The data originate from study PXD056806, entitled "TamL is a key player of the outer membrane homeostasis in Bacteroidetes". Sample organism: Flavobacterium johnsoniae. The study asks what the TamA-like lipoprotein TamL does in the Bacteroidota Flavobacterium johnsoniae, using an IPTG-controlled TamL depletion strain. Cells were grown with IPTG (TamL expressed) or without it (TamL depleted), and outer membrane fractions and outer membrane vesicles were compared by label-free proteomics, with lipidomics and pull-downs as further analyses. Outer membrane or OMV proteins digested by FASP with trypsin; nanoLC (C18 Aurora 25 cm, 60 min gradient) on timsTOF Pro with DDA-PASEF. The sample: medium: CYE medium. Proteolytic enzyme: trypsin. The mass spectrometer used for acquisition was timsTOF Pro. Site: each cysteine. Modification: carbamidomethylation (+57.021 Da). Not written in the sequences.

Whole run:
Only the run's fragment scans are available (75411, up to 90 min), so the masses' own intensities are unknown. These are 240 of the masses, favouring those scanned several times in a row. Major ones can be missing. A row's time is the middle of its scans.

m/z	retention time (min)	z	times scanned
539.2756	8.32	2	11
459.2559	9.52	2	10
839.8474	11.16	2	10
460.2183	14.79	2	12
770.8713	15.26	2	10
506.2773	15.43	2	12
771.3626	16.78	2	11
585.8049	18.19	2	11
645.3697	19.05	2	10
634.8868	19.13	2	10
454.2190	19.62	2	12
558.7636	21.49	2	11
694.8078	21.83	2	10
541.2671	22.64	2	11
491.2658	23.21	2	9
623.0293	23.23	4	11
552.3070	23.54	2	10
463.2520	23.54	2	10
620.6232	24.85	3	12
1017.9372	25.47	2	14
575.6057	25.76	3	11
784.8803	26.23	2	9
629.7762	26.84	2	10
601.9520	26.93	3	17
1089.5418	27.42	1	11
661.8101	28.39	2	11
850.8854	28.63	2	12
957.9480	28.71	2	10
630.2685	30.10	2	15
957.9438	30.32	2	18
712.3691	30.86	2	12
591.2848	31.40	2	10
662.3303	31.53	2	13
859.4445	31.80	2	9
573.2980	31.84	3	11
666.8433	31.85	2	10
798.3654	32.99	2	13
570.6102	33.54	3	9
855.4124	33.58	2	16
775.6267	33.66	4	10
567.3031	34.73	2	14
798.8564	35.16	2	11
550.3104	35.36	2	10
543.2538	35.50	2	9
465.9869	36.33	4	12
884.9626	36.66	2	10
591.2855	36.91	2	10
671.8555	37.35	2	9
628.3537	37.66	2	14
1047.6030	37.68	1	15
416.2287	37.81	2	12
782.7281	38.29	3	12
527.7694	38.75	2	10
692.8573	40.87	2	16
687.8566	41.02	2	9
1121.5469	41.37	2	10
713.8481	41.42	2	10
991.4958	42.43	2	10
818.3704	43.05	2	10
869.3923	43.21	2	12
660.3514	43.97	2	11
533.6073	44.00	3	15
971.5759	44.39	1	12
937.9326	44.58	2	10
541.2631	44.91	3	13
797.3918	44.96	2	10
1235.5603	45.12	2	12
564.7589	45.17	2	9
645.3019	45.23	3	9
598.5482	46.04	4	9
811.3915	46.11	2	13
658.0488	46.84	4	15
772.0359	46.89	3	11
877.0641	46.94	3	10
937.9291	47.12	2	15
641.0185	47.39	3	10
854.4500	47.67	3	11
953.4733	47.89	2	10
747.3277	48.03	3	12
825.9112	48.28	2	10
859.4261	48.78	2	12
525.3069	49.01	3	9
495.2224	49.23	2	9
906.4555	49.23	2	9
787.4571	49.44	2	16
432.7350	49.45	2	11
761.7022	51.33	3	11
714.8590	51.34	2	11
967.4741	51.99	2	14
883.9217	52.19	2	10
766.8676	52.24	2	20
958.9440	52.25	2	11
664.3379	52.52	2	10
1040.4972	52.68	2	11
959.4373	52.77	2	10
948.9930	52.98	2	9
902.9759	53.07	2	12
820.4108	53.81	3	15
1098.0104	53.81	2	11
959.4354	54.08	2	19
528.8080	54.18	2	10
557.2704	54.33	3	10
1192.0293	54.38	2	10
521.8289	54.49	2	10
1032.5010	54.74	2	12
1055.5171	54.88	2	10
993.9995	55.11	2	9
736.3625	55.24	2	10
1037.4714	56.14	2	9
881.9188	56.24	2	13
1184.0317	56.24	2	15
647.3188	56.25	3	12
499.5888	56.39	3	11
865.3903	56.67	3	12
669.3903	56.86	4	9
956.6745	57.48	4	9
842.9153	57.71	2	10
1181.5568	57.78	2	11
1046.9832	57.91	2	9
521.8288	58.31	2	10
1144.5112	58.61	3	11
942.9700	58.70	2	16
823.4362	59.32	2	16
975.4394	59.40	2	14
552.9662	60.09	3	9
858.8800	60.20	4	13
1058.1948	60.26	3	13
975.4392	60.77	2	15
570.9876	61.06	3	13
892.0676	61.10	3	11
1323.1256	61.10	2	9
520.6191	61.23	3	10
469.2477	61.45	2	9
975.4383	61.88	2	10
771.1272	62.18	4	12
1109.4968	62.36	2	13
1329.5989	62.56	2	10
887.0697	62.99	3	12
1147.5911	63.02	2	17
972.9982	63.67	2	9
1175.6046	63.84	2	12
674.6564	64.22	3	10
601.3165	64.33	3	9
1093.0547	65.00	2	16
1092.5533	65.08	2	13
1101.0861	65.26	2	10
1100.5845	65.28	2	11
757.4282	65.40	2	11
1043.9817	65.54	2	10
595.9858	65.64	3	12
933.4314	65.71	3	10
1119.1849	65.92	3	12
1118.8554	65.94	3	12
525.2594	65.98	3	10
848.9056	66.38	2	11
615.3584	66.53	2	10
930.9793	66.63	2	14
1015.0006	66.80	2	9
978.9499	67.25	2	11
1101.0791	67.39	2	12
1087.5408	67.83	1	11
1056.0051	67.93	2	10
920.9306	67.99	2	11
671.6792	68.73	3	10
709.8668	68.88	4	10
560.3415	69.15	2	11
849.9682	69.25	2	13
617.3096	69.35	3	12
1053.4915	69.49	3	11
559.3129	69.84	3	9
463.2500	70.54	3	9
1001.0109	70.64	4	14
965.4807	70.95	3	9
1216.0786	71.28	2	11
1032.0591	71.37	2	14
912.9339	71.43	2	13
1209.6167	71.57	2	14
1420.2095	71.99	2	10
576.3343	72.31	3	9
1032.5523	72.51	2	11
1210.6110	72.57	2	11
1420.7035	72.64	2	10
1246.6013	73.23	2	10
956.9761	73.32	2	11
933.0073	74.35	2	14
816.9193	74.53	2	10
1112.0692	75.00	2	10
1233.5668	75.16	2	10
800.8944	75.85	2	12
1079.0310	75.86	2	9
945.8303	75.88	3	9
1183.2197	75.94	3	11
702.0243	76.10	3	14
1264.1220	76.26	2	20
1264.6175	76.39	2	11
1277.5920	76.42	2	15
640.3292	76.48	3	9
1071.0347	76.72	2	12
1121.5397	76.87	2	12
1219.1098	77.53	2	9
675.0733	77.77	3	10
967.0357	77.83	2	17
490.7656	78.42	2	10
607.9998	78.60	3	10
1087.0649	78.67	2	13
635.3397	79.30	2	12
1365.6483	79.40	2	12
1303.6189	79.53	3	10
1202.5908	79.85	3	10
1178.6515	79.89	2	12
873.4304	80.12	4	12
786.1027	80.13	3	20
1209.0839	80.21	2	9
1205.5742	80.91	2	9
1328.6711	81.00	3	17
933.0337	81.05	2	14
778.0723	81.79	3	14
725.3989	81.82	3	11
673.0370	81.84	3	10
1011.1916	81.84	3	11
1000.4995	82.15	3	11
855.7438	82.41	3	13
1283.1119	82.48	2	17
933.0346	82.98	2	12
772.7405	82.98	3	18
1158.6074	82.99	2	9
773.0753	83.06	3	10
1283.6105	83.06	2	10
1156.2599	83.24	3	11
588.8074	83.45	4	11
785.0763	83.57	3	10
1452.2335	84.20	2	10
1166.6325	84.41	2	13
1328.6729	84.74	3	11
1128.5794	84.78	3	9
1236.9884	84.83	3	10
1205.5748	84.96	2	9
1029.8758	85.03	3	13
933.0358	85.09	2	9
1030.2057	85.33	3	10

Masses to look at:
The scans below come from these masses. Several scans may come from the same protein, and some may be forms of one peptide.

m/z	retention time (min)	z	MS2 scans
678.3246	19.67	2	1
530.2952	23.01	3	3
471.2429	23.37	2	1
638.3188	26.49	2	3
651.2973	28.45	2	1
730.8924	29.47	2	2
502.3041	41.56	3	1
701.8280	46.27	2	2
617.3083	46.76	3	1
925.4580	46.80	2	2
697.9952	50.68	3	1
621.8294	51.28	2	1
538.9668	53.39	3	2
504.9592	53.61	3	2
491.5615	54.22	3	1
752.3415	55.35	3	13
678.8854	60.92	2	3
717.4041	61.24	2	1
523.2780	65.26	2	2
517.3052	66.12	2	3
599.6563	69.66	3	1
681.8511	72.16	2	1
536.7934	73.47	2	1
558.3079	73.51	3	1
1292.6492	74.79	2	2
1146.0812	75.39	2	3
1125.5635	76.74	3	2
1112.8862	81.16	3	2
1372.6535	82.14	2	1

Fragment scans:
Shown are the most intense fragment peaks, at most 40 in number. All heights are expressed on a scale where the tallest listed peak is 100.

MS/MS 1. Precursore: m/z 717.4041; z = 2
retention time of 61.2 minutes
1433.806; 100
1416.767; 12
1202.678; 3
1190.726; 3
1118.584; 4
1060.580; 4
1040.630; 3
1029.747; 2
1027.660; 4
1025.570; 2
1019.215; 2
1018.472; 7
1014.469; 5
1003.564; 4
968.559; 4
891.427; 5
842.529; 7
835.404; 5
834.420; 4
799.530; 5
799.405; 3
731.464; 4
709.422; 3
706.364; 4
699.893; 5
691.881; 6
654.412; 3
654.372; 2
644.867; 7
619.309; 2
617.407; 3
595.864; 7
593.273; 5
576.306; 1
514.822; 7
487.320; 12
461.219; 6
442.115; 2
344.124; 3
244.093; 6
Top candidate: NEYGKLEILGIGK
Probability: 90%
From: Cell division protein FtsA (ftsA, A5FIX0)
Peak assignments:
- 487.320: y5
- 842.529: y8
- 1027.660: y10
- 1190.726: y11
- 595.864: y11++
- 244.093: b2
- 1060.580: b9
- 1433.806: precursor

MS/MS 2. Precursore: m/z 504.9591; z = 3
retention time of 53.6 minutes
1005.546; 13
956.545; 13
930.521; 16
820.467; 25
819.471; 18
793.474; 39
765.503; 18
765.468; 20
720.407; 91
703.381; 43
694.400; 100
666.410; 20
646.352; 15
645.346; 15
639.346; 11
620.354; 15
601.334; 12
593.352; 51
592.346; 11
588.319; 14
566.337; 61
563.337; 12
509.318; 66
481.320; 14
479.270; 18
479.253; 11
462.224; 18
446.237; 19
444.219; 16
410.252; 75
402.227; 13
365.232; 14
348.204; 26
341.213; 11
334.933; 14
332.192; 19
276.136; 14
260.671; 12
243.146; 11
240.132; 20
Top candidate: RVPGVGQVQIFGQK
Probability: 99%
From: Hydrophobe/amphiphile efflux-1 (HAE1) family protein (SAMN05444388_104359, A0A1M5MZ37)
Peak assignments:
- 332.192: y3
- 479.270: y4
- 240.132: y4++
- 592.346: y5
- 720.407: y6
- 819.471: y7
- 410.252: b4
- 509.318: b5
- 566.337: b6
- 694.400: b7
- 793.474: b8
- 703.381: y6-NH3
- 930.521: y8-NH3
- 666.410: a7
- 765.468: a8
- 446.237: internal QIFG

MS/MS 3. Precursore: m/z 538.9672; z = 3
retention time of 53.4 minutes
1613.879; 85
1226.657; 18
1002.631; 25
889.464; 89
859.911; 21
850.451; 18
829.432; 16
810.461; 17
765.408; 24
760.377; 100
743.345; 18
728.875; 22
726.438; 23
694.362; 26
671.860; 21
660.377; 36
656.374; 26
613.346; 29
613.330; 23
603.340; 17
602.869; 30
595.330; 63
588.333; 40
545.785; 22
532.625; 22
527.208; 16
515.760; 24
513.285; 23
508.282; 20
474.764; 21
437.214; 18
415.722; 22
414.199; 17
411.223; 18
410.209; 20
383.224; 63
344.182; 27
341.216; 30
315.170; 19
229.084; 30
Top candidate: RNAGLTITEAALEGAK
Probability: 60%
Other possibilities: something else 40%
From: Hydrophobe/amphiphile efflux-1 (HAE1) family protein (SAMN05444388_104359, A0A1M5MZ37), if the peptide is right
Peak assignments:
- 588.333: y6
- 889.464: y9
- 613.346: b6
- 726.438: b7
- 595.330: b6-H2O
- 810.461: b8-NH3
- 344.182: internal ITE

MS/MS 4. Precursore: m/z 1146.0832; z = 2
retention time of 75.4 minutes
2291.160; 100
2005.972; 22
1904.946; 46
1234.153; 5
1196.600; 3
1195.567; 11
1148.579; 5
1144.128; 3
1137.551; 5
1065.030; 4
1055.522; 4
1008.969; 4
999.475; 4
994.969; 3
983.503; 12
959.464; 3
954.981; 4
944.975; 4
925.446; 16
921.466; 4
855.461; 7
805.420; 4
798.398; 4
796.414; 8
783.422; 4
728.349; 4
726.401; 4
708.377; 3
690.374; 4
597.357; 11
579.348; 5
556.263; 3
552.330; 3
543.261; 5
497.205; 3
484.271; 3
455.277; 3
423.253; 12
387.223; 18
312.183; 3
Top candidate: SVVTPLEEQINGVENMQYIK
Probability: 99%
From: Hydrophobe/amphiphile efflux-1 (HAE1) family protein (SAMN05444388_104359, A0A1M5MZ37)
Peak assignments:
- 423.253: y3
- 796.414: y6
- 925.446: y7
- 1195.567: y10
- 1904.946: y16
- 2005.972: y17
- 387.223: b4
- 484.271: b5
- 597.357: b6
- 726.401: b7
- 855.461: b8
- 983.503: b9
- 994.969: y17-NH3++
- 579.348: b6-H2O
- 1137.551: precursor-NH3++
- 2291.160: precursor

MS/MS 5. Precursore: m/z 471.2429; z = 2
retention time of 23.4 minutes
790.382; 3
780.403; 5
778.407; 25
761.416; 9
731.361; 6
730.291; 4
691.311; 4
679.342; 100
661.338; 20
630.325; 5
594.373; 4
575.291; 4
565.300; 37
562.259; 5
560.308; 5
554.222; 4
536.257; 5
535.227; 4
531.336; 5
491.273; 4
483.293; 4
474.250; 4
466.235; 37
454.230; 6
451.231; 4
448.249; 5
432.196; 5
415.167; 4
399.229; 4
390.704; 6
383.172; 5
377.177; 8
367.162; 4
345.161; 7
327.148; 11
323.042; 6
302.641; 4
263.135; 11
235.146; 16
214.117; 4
Top candidate: YVNVMSTK
Probability: 99%
From: Hydrophobe/amphiphile efflux-1 (HAE1) family protein (SAMN05444388_104359, A0A1M5MZ37)
Peak assignments:
- 466.235: y4
- 565.300: y5
- 679.342: y6
- 778.407: y7
- 263.135: b2
- 377.177: b3
- 661.338: y6-H2O
- 235.146: a2
- 214.117: internal VN

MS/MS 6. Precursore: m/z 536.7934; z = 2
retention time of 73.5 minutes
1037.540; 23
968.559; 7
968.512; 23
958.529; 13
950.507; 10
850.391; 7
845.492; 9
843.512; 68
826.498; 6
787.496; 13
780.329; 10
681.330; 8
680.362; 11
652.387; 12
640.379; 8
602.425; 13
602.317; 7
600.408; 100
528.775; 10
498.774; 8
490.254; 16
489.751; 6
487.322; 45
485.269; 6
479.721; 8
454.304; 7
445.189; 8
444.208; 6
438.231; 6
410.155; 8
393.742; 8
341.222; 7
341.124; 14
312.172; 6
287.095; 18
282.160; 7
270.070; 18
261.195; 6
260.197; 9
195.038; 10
Top candidate: NDGWLNILK
Probability: 99%
From: Polygalacturonase-like protein Glycoside hydrolase family 28 (Fjoh_4088, A5FCH6)
Peak assignments:
- 260.197: y2
- 487.322: y4
- 600.408: y5
- 393.742: y6++
- 843.512: y7
- 958.529: y8
- 287.095: b3
- 826.498: y7-NH3
- 270.070: b3-NH3

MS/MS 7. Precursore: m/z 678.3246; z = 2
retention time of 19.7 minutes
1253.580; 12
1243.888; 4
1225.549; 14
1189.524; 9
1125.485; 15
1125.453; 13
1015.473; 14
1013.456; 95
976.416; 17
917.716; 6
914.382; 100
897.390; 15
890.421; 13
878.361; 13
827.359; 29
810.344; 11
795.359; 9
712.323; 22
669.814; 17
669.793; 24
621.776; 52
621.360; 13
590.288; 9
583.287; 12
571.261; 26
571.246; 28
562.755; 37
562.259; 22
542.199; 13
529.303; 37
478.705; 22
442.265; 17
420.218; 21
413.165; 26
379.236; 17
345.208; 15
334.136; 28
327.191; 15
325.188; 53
Top candidate: ITQVSDEYSTGR
Probability: 99%
From: Sulfite reductase (Ferredoxin) (SAMN05444388_101434, A0A1M5GIU7)
Peak assignments:
- 420.218: y4
- 583.287: y5
- 712.323: y6
- 827.359: y7
- 914.382: y8
- 1013.456: y9
- 571.261: y10++
- 621.776: y11++
- 442.265: b4
- 529.303: b5
- 562.259: y10-H2O++
- 562.755: y10-NH3++
- 1225.549: y11-NH3
- 325.188: b3-H2O
- 669.814: precursor-NH3++

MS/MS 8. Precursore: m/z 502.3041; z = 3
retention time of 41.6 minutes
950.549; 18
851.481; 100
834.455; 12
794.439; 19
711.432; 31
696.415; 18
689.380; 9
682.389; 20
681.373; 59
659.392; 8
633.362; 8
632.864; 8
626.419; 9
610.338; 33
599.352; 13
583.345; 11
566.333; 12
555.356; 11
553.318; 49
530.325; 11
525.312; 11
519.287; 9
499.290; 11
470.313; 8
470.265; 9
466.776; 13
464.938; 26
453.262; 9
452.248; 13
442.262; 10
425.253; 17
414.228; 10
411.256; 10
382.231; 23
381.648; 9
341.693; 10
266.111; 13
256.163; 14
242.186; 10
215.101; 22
Top candidate: IKDVVVGIAGQHIR
Probability: 99%
From: Cell division protein FtsA (ftsA, A5FIX0)
Peak assignments:
- 553.318: y4
- 610.338: y5
- 681.373: y6
- 851.481: y8
- 950.549: y9
- 525.312: y10++
- 696.415: y13++
- 242.186: b2
- 555.356: b5
- 711.432: b7
- 834.455: y8-NH3
- 566.333: y11-NH3++
- 215.101: internal DV
- 256.163: internal VVG
- 442.262: internal KDVV

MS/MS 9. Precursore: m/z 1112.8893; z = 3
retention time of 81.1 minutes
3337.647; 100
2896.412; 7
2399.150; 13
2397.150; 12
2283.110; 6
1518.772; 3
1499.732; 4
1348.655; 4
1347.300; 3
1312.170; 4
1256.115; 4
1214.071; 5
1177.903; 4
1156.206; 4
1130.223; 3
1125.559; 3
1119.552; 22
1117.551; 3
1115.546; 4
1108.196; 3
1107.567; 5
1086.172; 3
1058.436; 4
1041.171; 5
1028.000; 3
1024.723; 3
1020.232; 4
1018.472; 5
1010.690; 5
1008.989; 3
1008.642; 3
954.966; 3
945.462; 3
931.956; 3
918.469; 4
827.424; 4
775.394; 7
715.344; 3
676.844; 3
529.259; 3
Top candidate: LDNVSNALINNNFPFNPTDIFIEADGKDTK
Probability: 60%
Other possibilities: something else 40%
From: Polygalacturonase-like protein Glycoside hydrolase family 28 (Fjoh_4088, A5FCH6), if the peptide is right
Peak assignments:
- 775.394: y14++
- 1028.000: y18++
- 2283.110: y20
- 2397.150: y21
- 1312.170: y23++
- 529.259: b5
- 827.424: b8
- 945.462: y17-H2O++

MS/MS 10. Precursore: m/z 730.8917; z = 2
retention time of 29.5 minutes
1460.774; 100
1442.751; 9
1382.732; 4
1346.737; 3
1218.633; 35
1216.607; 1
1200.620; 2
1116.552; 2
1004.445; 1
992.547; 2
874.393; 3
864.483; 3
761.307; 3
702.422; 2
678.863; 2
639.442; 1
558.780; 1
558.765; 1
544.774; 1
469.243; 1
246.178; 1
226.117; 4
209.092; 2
Top candidate: NKPEQYENIVVK
Probability: 99%
From: Hydrophobe/amphiphile efflux-1 (HAE1) family protein (SAMN05444388_104359, A0A1M5MZ37)
Peak assignments:
- 246.178: y2
- 864.483: y7
- 992.547: y8
- 1218.633: y10
- 1346.737: y11
- 469.243: b4
- 1116.552: b9
- 558.765: b9++
- 1200.620: y10-H2O
- 226.117: b2-NH3
- 1460.774: precursor
- 761.307: internal PEQYEN

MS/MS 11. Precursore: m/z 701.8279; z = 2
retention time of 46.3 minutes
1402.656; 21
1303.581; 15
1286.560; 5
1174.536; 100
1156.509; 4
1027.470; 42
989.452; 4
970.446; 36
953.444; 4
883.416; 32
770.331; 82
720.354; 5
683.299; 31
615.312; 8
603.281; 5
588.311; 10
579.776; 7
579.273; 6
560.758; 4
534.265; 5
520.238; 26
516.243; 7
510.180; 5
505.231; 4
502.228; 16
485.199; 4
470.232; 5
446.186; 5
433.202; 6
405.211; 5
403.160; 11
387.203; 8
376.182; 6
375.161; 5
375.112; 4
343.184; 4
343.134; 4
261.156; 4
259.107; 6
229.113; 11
Top candidate: VEFGSISYSGDNK
Probability: 99%
From: Hydrophobe/amphiphile efflux-1 (HAE1) family protein (SAMN05444388_104359, A0A1M5MZ37)
Peak assignments:
- 261.156: y2
- 683.299: y6
- 770.331: y7
- 1174.536: y11
- 1303.581: y12
- 376.182: b3
- 433.202: b4
- 520.238: b5
- 720.354: b7
- 883.416: b8
- 970.446: b9
- 1027.470: b10
- 505.231: y10-H2O++
- 1156.509: y11-H2O
- 1286.560: y12-NH3
- 502.228: b5-H2O
- 615.312: b6-H2O
- 405.211: a4

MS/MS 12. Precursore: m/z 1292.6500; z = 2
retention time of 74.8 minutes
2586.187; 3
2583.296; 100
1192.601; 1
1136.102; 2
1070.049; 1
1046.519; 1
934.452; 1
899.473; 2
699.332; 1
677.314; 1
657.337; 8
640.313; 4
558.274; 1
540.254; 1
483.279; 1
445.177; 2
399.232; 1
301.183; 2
Top candidate: MANAGLVPSDVTQAIAEQSLESAPGK
Probability: 60%
Other possibilities: something else 40%
From: Hydrophobe/amphiphile efflux-1 (HAE1) family protein (SAMN05444388_104359, A0A1M5MZ37), if the peptide is right
Peak assignments:
- 301.183: y3
- 558.274: b6
- 657.337: b7
- 540.254: b6-H2O
- 640.313: b7-NH3

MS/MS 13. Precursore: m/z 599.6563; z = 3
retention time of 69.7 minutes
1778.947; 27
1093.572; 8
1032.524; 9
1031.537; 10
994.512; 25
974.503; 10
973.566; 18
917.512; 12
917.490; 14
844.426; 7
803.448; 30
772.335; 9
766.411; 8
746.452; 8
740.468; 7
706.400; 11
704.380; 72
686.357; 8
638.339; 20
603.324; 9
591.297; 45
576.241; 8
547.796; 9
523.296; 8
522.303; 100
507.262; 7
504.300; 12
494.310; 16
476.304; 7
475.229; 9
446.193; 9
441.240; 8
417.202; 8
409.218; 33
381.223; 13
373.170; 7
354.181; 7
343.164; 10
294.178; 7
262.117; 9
Top candidate: HTAVIPFGGNVITDDIK
Probability: 99%
From: Cell division protein FtsA (ftsA, A5FIX0)
Peak assignments:
- 591.297: y5
- 704.380: y6
- 803.448: y7
- 917.490: y8
- 974.503: y9
- 1031.537: y10
- 638.339: y12++
- 409.218: b4
- 522.303: b5
- 766.411: b7
- 994.512: b10
- 1093.572: b11
- 507.262: y10-H2O++
- 686.357: y13-NH3++
- 504.300: b5-H2O
- 381.223: a4
- 494.310: a5
- 262.117: internal FGG

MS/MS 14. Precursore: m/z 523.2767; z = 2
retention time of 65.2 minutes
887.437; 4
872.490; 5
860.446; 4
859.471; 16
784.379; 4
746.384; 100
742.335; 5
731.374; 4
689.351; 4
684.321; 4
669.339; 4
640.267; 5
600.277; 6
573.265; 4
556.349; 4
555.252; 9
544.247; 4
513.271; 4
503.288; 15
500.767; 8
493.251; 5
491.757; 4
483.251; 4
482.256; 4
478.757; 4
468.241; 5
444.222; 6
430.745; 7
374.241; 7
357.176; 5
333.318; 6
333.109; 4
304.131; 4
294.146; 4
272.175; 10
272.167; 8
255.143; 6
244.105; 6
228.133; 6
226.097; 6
Top candidate: WIGWENLK
Probability: 99%
From: Permease of the drug/metabolite transporter (DMT) superfamily (SAMN05444388_101180, A0A1M5FZ11)
Peak assignments:
- 374.241: y3
- 503.288: y4
- 746.384: y6
- 859.471: y7
- 272.175: a2
- 228.133: internal NL
- 357.176: internal ENL

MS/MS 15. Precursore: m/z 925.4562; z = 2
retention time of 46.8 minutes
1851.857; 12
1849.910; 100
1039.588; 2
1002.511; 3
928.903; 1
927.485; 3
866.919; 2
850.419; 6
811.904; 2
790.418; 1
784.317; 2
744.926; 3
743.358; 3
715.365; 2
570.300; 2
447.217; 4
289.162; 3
Top candidate: IDGQSEIKEPIGMYGGR
Probability: 60%
Other possibilities: something else 40%
From: Cell division protein FtsA (ftsA, A5FIX0), if the peptide is right
Peak assignments:
- 289.162: y3
- 850.419: y8
- 743.358: b7
- 715.365: a7
- 1849.910: precursor

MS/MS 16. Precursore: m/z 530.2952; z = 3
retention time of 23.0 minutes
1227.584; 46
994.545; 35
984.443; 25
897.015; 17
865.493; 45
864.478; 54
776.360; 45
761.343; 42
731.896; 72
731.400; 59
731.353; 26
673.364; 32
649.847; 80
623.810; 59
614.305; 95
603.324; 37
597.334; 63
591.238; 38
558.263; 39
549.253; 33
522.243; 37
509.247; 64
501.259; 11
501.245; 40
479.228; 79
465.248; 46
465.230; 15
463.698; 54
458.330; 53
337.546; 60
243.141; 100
Top candidate: KNKPEQYENIVVK
Probability: 90%
From: Hydrophobe/amphiphile efflux-1 (HAE1) family protein (SAMN05444388_104359, A0A1M5MZ37)
Peak assignments:
- 458.330: y4
- 864.478: y7
- 243.141: b2
- 597.334: b5
- 509.247: b8++
- 1227.584: b10-NH3
- 614.305: b10-NH3++

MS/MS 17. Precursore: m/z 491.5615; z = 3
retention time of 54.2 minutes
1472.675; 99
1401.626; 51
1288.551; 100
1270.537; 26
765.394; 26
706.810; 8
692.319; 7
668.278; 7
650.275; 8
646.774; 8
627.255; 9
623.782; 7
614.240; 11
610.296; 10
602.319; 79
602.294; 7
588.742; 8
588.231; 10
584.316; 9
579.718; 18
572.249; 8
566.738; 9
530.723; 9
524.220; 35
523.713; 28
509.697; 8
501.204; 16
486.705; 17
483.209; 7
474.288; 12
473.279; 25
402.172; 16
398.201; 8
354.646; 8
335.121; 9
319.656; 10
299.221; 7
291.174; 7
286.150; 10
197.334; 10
Top candidate: ALLEAGDYEGLQR, carrying a calcium ion in place of two protons (+37.947 Da) at an undetermined site
Probability: 90%
From: Small ribosomal subunit protein uS14 (rpsN, A5FN08)
Peak assignments:
- 473.279: y4
- 602.319: y5
- 765.394: y6
- 523.713: y9++
- 588.231: y10++
- 1288.551: y11
- 1401.626: y12
- 286.150: y2-NH3
- 584.316: y5-H2O
- 579.718: y10-NH3++
- 1270.537: y11-H2O
- 692.319: y12-H2O++

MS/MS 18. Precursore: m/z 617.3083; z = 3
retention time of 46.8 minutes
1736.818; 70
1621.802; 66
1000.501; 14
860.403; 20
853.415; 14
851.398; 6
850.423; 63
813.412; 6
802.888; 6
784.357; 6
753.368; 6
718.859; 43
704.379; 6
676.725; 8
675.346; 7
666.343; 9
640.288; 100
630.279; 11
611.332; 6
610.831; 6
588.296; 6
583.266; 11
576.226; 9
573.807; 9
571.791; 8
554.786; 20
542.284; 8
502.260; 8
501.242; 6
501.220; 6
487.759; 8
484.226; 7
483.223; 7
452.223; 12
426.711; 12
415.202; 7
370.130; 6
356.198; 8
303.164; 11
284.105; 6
Top candidate: IDGQSEIKEPIGMYGGR
Probability: 99%
From: Cell division protein FtsA (ftsA, A5FIX0)
Peak assignments:
- 452.223: y4
- 583.266: y5
- 640.288: y6
- 753.368: y7
- 850.423: y8
- 610.831: y11++
- 675.346: y12++
- 718.859: y13++
- 1621.802: y15
- 1736.818: y16
- 630.279: b6
- 1000.501: b9
- 666.343: y12-H2O++
- 802.888: y15-NH3++
- 860.403: y16-NH3++
- 483.223: b5-H2O
- 611.332: y11++ iso1

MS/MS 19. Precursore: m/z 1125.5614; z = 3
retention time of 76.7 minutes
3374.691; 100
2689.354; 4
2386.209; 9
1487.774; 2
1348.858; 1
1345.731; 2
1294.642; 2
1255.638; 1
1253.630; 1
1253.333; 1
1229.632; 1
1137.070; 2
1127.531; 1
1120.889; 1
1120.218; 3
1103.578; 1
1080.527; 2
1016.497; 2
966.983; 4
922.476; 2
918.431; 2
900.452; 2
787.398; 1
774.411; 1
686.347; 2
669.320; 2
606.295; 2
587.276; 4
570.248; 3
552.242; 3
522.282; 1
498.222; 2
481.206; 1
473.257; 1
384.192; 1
Top candidate: SNSLNAVTMAILQTSGSNANDIEIGVNKEVER
Probability: 90%
From: Hydrophobe/amphiphile efflux-1 (HAE1) family protein (SAMN05444388_104359, A0A1M5MZ37)
Peak assignments:
- 774.411: y6
- 1016.497: y19++
- 1080.527: y20++
- 1137.070: y21++
- 2386.209: y22
- 1294.642: y24++
- 2689.354: y25
- 587.276: b6
- 686.347: b7
- 787.398: b8
- 918.431: b9
- 384.192: b4-H2O
- 498.222: b5-H2O
- 570.248: b6-NH3
- 669.320: b7-NH3
- 3374.691: precursor

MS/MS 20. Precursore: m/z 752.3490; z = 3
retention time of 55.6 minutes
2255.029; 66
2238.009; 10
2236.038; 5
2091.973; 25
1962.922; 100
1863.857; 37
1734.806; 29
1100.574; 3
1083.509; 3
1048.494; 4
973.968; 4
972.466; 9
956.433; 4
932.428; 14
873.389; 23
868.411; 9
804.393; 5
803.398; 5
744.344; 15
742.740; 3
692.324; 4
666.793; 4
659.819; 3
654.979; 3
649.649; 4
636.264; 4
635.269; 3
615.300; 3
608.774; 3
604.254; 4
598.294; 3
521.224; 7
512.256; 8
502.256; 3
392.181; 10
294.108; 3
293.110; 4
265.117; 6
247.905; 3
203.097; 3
Top candidate: YEVEENYVEKVETMEHAR
Probability: 99%
From: Cell division protein FtsA (ftsA, A5FIX0)
Peak assignments:
- 512.256: y4
- 744.344: y6
- 873.389: y7
- 972.466: y8
- 615.300: y10++
- 803.398: y13++
- 1734.806: y14
- 1863.857: y15
- 932.428: y15++
- 1962.922: y16
- 654.979: y16+++
- 2091.973: y17
- 293.110: b2
- 392.181: b3
- 521.224: b4
- 265.117: a2
- 2255.029: precursor

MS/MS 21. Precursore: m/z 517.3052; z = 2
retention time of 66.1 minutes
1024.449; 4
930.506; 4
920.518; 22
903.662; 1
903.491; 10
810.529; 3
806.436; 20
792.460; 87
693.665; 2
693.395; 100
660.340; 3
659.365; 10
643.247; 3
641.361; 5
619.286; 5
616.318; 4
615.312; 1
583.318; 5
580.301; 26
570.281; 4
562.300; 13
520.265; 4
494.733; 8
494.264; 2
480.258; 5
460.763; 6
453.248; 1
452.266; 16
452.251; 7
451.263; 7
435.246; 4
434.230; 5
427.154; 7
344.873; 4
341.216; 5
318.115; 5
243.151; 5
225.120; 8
Top candidate: IQVLEYLR
Probability: 99%
From: Candidate polysaccharide-forming beta-glycosyltransferase Glycosyltransferase family 2 (Fjoh_3921, A5FCY6)
Peak assignments:
- 451.263: y3
- 580.301: y4
- 693.395: y5
- 792.460: y6
- 920.518: y7
- 460.763: y7++
- 341.216: b3
- 562.300: y4-H2O
- 903.491: y7-NH3
- 452.251: y7-NH3++
- 225.120: b2-NH3

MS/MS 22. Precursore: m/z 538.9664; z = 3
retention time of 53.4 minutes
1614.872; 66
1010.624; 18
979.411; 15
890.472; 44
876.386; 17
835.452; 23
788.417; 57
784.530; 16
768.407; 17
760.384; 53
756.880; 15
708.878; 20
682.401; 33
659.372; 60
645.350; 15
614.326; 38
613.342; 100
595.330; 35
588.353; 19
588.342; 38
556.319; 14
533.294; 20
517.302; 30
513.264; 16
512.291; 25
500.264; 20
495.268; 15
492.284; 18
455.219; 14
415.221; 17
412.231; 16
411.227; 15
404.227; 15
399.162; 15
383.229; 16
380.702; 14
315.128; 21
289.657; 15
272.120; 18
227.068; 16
Top candidate: RNAGLTITEAALEGAK
Probability: 90%
From: Hydrophobe/amphiphile efflux-1 (HAE1) family protein (SAMN05444388_104359, A0A1M5MZ37)
Peak assignments:
- 517.302: y5
- 588.342: y6
- 659.372: y7
- 788.417: y8
- 512.291: b5
- 613.342: b6
- 500.264: y5-NH3
- 495.268: b5-NH3
- 595.330: b6-H2O
- 533.294: precursor-NH3+++
- 415.221: internal ITEA

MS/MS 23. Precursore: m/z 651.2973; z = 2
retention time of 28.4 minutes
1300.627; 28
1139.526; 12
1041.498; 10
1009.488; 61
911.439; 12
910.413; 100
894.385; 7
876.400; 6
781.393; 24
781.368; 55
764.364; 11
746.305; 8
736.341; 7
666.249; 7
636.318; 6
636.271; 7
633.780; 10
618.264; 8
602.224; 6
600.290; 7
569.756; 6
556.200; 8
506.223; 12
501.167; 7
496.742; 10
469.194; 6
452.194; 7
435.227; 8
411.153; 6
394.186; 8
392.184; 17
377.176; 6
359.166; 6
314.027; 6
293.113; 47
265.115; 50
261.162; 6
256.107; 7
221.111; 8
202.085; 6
Against scan 20, the neutral mass is about 953.45 Da lighter. Recurring here: that scan's b2 and b3. Shifted by that mass: scan 20's y14 to 781.368 (y6 here), y15 to 910.413 (y7 here), y16 to 1009.488 (y8 here).
Top candidate: YEVEENYVEK
Probability: 90%
From: Cell division protein FtsA (ftsA, A5FIX0)
Peak assignments:
- 781.368: y6
- 910.413: y7
- 1009.488: y8
- 569.756: y9++
- 293.113: b2
- 392.184: b3
- 746.305: b6-H2O
- 265.115: a2
- 506.223: internal ENYV

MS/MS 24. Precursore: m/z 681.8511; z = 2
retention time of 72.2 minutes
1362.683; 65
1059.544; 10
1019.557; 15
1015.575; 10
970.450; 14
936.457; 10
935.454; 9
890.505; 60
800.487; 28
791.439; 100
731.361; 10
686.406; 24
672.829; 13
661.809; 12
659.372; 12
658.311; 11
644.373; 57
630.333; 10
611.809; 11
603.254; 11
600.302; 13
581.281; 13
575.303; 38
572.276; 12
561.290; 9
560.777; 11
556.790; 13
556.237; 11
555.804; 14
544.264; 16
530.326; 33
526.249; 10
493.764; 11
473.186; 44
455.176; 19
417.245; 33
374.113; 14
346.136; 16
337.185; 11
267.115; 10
Top candidate: VDEEVFNLIER
Probability: 99%
From: FAD:protein FMN transferase (SAMN05444388_1258, A0A1M5W805)
Peak assignments:
- 417.245: y3
- 530.326: y4
- 644.373: y5
- 791.439: y6
- 890.505: y7
- 1019.557: y8
- 473.186: b4
- 1059.544: b9
- 455.176: b4-H2O
- 1362.683: precursor

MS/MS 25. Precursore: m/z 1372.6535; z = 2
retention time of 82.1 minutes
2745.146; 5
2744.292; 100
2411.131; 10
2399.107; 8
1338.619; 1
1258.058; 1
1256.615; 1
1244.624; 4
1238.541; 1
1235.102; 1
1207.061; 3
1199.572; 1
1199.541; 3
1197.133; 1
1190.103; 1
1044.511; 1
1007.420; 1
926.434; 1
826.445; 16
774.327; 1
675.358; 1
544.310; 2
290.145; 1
Top candidate: SFVPLEDDGFMVYSLSMPPGTALDR
Probability: 90%
From: Hydrophobe/amphiphile efflux-1 (HAE1) family protein (SAMN05444388_104359, A0A1M5MZ37)
Peak assignments:
- 290.145: y2
- 826.445: y8
- 1044.511: y10
- 1244.624: y12
- 2411.131: y22
- 544.310: b5
- 1238.541: b11
- 2744.292: precursor

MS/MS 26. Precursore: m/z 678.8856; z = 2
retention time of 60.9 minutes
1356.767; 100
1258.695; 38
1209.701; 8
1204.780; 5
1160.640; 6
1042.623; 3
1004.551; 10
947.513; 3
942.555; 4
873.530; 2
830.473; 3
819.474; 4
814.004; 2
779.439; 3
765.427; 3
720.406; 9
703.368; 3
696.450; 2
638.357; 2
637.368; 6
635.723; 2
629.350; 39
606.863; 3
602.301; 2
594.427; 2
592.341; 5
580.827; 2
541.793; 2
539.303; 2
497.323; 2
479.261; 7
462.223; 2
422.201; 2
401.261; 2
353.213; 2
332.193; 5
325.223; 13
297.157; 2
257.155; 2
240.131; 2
Compared with scan 2, the neutral mass is about 156.10 Da lighter. Recurring here: that scan's y3, y4, y5, y6 and y7. Moved by the same mass: that scan's b5 to 353.213 (b4 here), b8 to 637.368 (b7 here).
Top candidate: VPGVGQVQIFGQK
Probability: 99%
From: Hydrophobe/amphiphile efflux-1 (HAE1) family protein (SAMN05444388_104359, A0A1M5MZ37)
Peak assignments:
- 332.193: y3
- 479.261: y4
- 592.341: y5
- 720.406: y6
- 819.474: y7
- 947.513: y8
- 1004.551: y9
- 1160.640: y11
- 580.827: y11++
- 629.350: y12++
- 353.213: b4
- 637.368: b7
- 765.427: b8
- 703.368: y6-NH3
- 325.223: a4
- 1356.767: precursor

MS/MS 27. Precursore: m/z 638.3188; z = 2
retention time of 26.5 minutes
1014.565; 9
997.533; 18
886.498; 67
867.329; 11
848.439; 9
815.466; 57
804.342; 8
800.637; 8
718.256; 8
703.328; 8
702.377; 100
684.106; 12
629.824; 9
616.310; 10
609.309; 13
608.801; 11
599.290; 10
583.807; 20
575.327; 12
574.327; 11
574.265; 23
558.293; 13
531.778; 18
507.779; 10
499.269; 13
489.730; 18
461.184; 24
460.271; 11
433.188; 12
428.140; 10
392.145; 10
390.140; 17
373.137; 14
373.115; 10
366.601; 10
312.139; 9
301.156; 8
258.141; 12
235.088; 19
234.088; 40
Top candidate: CTQAIQNAIEK
Probability: 99%
From: Polygalacturonase-like protein Glycoside hydrolase family 28 (Fjoh_4088, A5FCH6)
Peak assignments:
- 460.271: y4
- 574.327: y5
- 702.377: y6
- 815.466: y7
- 886.498: y8
- 1014.565: y9
- 507.779: y9++
- 390.140: b3
- 461.184: b4
- 574.265: b5
- 258.141: y2-H2O
- 997.533: y9-NH3
- 499.269: y9-NH3++
- 373.115: b3-NH3
- 234.088: a2
- 433.188: a4

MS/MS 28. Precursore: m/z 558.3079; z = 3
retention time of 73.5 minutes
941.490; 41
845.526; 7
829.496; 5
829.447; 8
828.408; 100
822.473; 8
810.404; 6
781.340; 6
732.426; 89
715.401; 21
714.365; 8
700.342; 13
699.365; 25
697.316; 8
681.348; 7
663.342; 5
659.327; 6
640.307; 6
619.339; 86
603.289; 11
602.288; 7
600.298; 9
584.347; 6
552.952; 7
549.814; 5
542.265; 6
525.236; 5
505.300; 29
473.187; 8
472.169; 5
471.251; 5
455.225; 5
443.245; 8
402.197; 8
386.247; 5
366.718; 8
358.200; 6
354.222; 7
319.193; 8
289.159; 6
Top candidate: GAVKDIDEILNSVTAK
Probability: 99%
From: Hydrophobe/amphiphile efflux-1 (HAE1) family protein (SAMN05444388_104359, A0A1M5MZ37)
Peak assignments:
- 319.193: y3
- 505.300: y5
- 619.339: y6
- 732.426: y7
- 366.718: y7++
- 471.251: b5
- 584.347: b6
- 699.365: b7
- 828.408: b8
- 941.490: b9
- 715.401: y7-NH3
- 358.200: y7-NH3++
- 681.348: b7-H2O
- 810.404: b8-H2O
- 402.197: internal NSVT
- 473.187: internal DIDE

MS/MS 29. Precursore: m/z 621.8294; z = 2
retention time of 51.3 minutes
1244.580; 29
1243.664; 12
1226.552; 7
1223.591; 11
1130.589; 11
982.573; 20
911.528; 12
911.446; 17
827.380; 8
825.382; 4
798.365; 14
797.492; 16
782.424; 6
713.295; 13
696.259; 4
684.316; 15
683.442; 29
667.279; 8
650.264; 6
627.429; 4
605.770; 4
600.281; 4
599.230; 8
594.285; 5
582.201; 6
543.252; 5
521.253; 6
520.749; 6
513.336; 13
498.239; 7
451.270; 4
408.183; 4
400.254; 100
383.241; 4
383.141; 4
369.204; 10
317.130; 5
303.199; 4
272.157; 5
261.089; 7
Top candidate: EMANNGLIPGVK
Probability: 99%
From: Small ribosomal subunit protein uS14 (rpsN, A5FN08)
Peak assignments:
- 303.199: y3
- 400.254: y4
- 513.336: y5
- 683.442: y7
- 797.492: y8
- 911.528: y9
- 982.573: y10
- 261.089: b2
- 713.295: b7-NH3
- 825.382: b8-H2O
Probably co-isolated: GFELNWEGHR, 2+, precursor 622.79. Ions: y4 498.239, y5 684.316, y6 798.365, y7 911.446

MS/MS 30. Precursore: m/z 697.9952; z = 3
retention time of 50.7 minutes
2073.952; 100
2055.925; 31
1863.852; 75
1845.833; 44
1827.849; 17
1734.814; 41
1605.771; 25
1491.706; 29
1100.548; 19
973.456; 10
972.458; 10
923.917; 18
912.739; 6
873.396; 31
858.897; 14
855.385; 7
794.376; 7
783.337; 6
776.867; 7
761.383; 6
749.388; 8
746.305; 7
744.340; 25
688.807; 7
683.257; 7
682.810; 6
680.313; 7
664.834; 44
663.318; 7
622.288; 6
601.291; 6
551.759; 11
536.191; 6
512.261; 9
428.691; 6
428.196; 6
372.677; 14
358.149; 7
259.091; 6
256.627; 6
Relative to scan 20, this peptide measures about 163.06 Da lighter. Recurring here: scan 20's y4, y6, y7, y8, y14 and y15.
Top candidate: EVEENYVEKVETMEHAR
Probability: 99%
From: Cell division protein FtsA (ftsA, A5FIX0)
Peak assignments:
- 512.261: y4
- 744.340: y6
- 372.677: y6++
- 873.396: y7
- 972.458: y8
- 1100.548: y9
- 664.834: y11++
- 1491.706: y12
- 1605.771: y13
- 1734.814: y14
- 1863.852: y15
- 855.385: b14++
- 923.917: b15++
- 428.196: y7-H2O++
- 428.691: y7-NH3++
- 794.376: y13-H2O++
- 858.897: y14-H2O++
- 1845.833: y15-H2O
- 973.456: y16-NH3++
- 746.305: b6-H2O
- 551.759: b9-H2O++
- 601.291: b10-H2O++
- 259.091: internal EE

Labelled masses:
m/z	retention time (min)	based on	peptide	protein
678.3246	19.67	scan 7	ITQVSDEYSTGR	Sulfite reductase (Ferredoxin) (A0A1M5GIU7)
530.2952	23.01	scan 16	KNKPEQYENIVVK	Hydrophobe/amphiphile efflux-1 (HAE1) family protein (A0A1M5MZ37)
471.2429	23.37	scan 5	YVNVMSTK	Hydrophobe/amphiphile efflux-1 (HAE1) family protein (A0A1M5MZ37)
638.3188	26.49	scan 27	CTQAIQNAIEK	Polygalacturonase-like protein Glycoside hydrolase family 28 (A5FCH6)
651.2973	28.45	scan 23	YEVEENYVEK	ftsA
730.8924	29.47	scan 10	NKPEQYENIVVK	Hydrophobe/amphiphile efflux-1 (HAE1) family protein (A0A1M5MZ37)
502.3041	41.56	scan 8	IKDVVVGIAGQHIR	ftsA
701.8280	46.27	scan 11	VEFGSISYSGDNK	Hydrophobe/amphiphile efflux-1 (HAE1) family protein (A0A1M5MZ37)
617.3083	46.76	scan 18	IDGQSEIKEPIGMYGGR	ftsA
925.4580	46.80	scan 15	IDGQSEIKEPIGMYGGR (uncertain)	ftsA, if the peptide is right
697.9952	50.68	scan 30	EVEENYVEKVETMEHAR	ftsA
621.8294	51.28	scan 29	EMANNGLIPGVK	rpsN
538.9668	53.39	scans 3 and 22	RNAGLTITEAALEGAK	Hydrophobe/amphiphile efflux-1 (HAE1) family protein (A0A1M5MZ37)
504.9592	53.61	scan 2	RVPGVGQVQIFGQK	Hydrophobe/amphiphile efflux-1 (HAE1) family protein (A0A1M5MZ37)
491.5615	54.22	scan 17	ALLEAGDYEGLQR and a calcium ion in place of two protons (+37.947 Da), position not fixed by the fragments	rpsN
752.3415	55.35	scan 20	YEVEENYVEKVETMEHAR	ftsA
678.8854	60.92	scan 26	VPGVGQVQIFGQK	Hydrophobe/amphiphile efflux-1 (HAE1) family protein (A0A1M5MZ37)
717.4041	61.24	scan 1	NEYGKLEILGIGK	ftsA
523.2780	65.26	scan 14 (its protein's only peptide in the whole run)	WIGWENLK	Permease of the drug/metabolite transporter (DMT) superfamily (A0A1M5FZ11) (rests on one peptide)
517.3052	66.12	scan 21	IQVLEYLR	Candidate polysaccharide-forming beta-glycosyltransferase Glycosyltransferase family 2 (A5FCY6)
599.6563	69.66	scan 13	HTAVIPFGGNVITDDIK	ftsA
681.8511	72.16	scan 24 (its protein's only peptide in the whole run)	VDEEVFNLIER	FAD:protein FMN transferase (A0A1M5W805) (rests on one peptide)
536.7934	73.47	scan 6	NDGWLNILK	Polygalacturonase-like protein Glycoside hydrolase family 28 (A5FCH6)
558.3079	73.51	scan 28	GAVKDIDEILNSVTAK	Hydrophobe/amphiphile efflux-1 (HAE1) family protein (A0A1M5MZ37)
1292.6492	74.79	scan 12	MANAGLVPSDVTQAIAEQSLESAPGK (uncertain)	Hydrophobe/amphiphile efflux-1 (HAE1) family protein (A0A1M5MZ37), if the peptide is right
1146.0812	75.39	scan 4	SVVTPLEEQINGVENMQYIK	Hydrophobe/amphiphile efflux-1 (HAE1) family protein (A0A1M5MZ37)
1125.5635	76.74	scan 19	SNSLNAVTMAILQTSGSNANDIEIGVNKEVER	Hydrophobe/amphiphile efflux-1 (HAE1) family protein (A0A1M5MZ37)
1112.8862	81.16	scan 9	LDNVSNALINNNFPFNPTDIFIEADGKDTK (uncertain)	Polygalacturonase-like protein Glycoside hydrolase family 28 (A5FCH6), if the peptide is right
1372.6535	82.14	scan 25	SFVPLEDDGFMVYSLSMPPGTALDR	Hydrophobe/amphiphile efflux-1 (HAE1) family protein (A0A1M5MZ37)

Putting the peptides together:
- Scans 1, 8, 13, 18, 20, 23 and 30: 7 peptides of Cell division protein FtsA (ftsA, A5FIX0). These scans cover residues 25-37, 73-86, 136-152, 227-243 and 417-434 of its 470 residues. Scan 15 may belong here too.
- Scans 2, 4, 5, 10, 11, 16, 19, 22, 25, 26 and 28: 11 peptides of Hydrophobe/amphiphile efflux-1 (HAE1) family protein (SAMN05444388_104359, A0A1M5MZ37). These scans cover residues 60-79, 169-182, 239-251, 266-310, 321-328, 567-591, 643-658 and 956-971 of its 1050 residues. Scans 3 and 12 may belong here too.
- Scans 6 and 27: 2 peptides of Polygalacturonase-like protein Glycoside hydrolase family 28 (Fjoh_4088, A5FCH6). These scans cover residues 20-28 and 38-48 of its 522 residues. Scan 9 may belong here too.
- Scans 17 and 29: 2 peptides of Small ribosomal subunit protein uS14 (rpsN, A5FN08). These scans cover residues 26-38 and 74-85 of its 89 residues.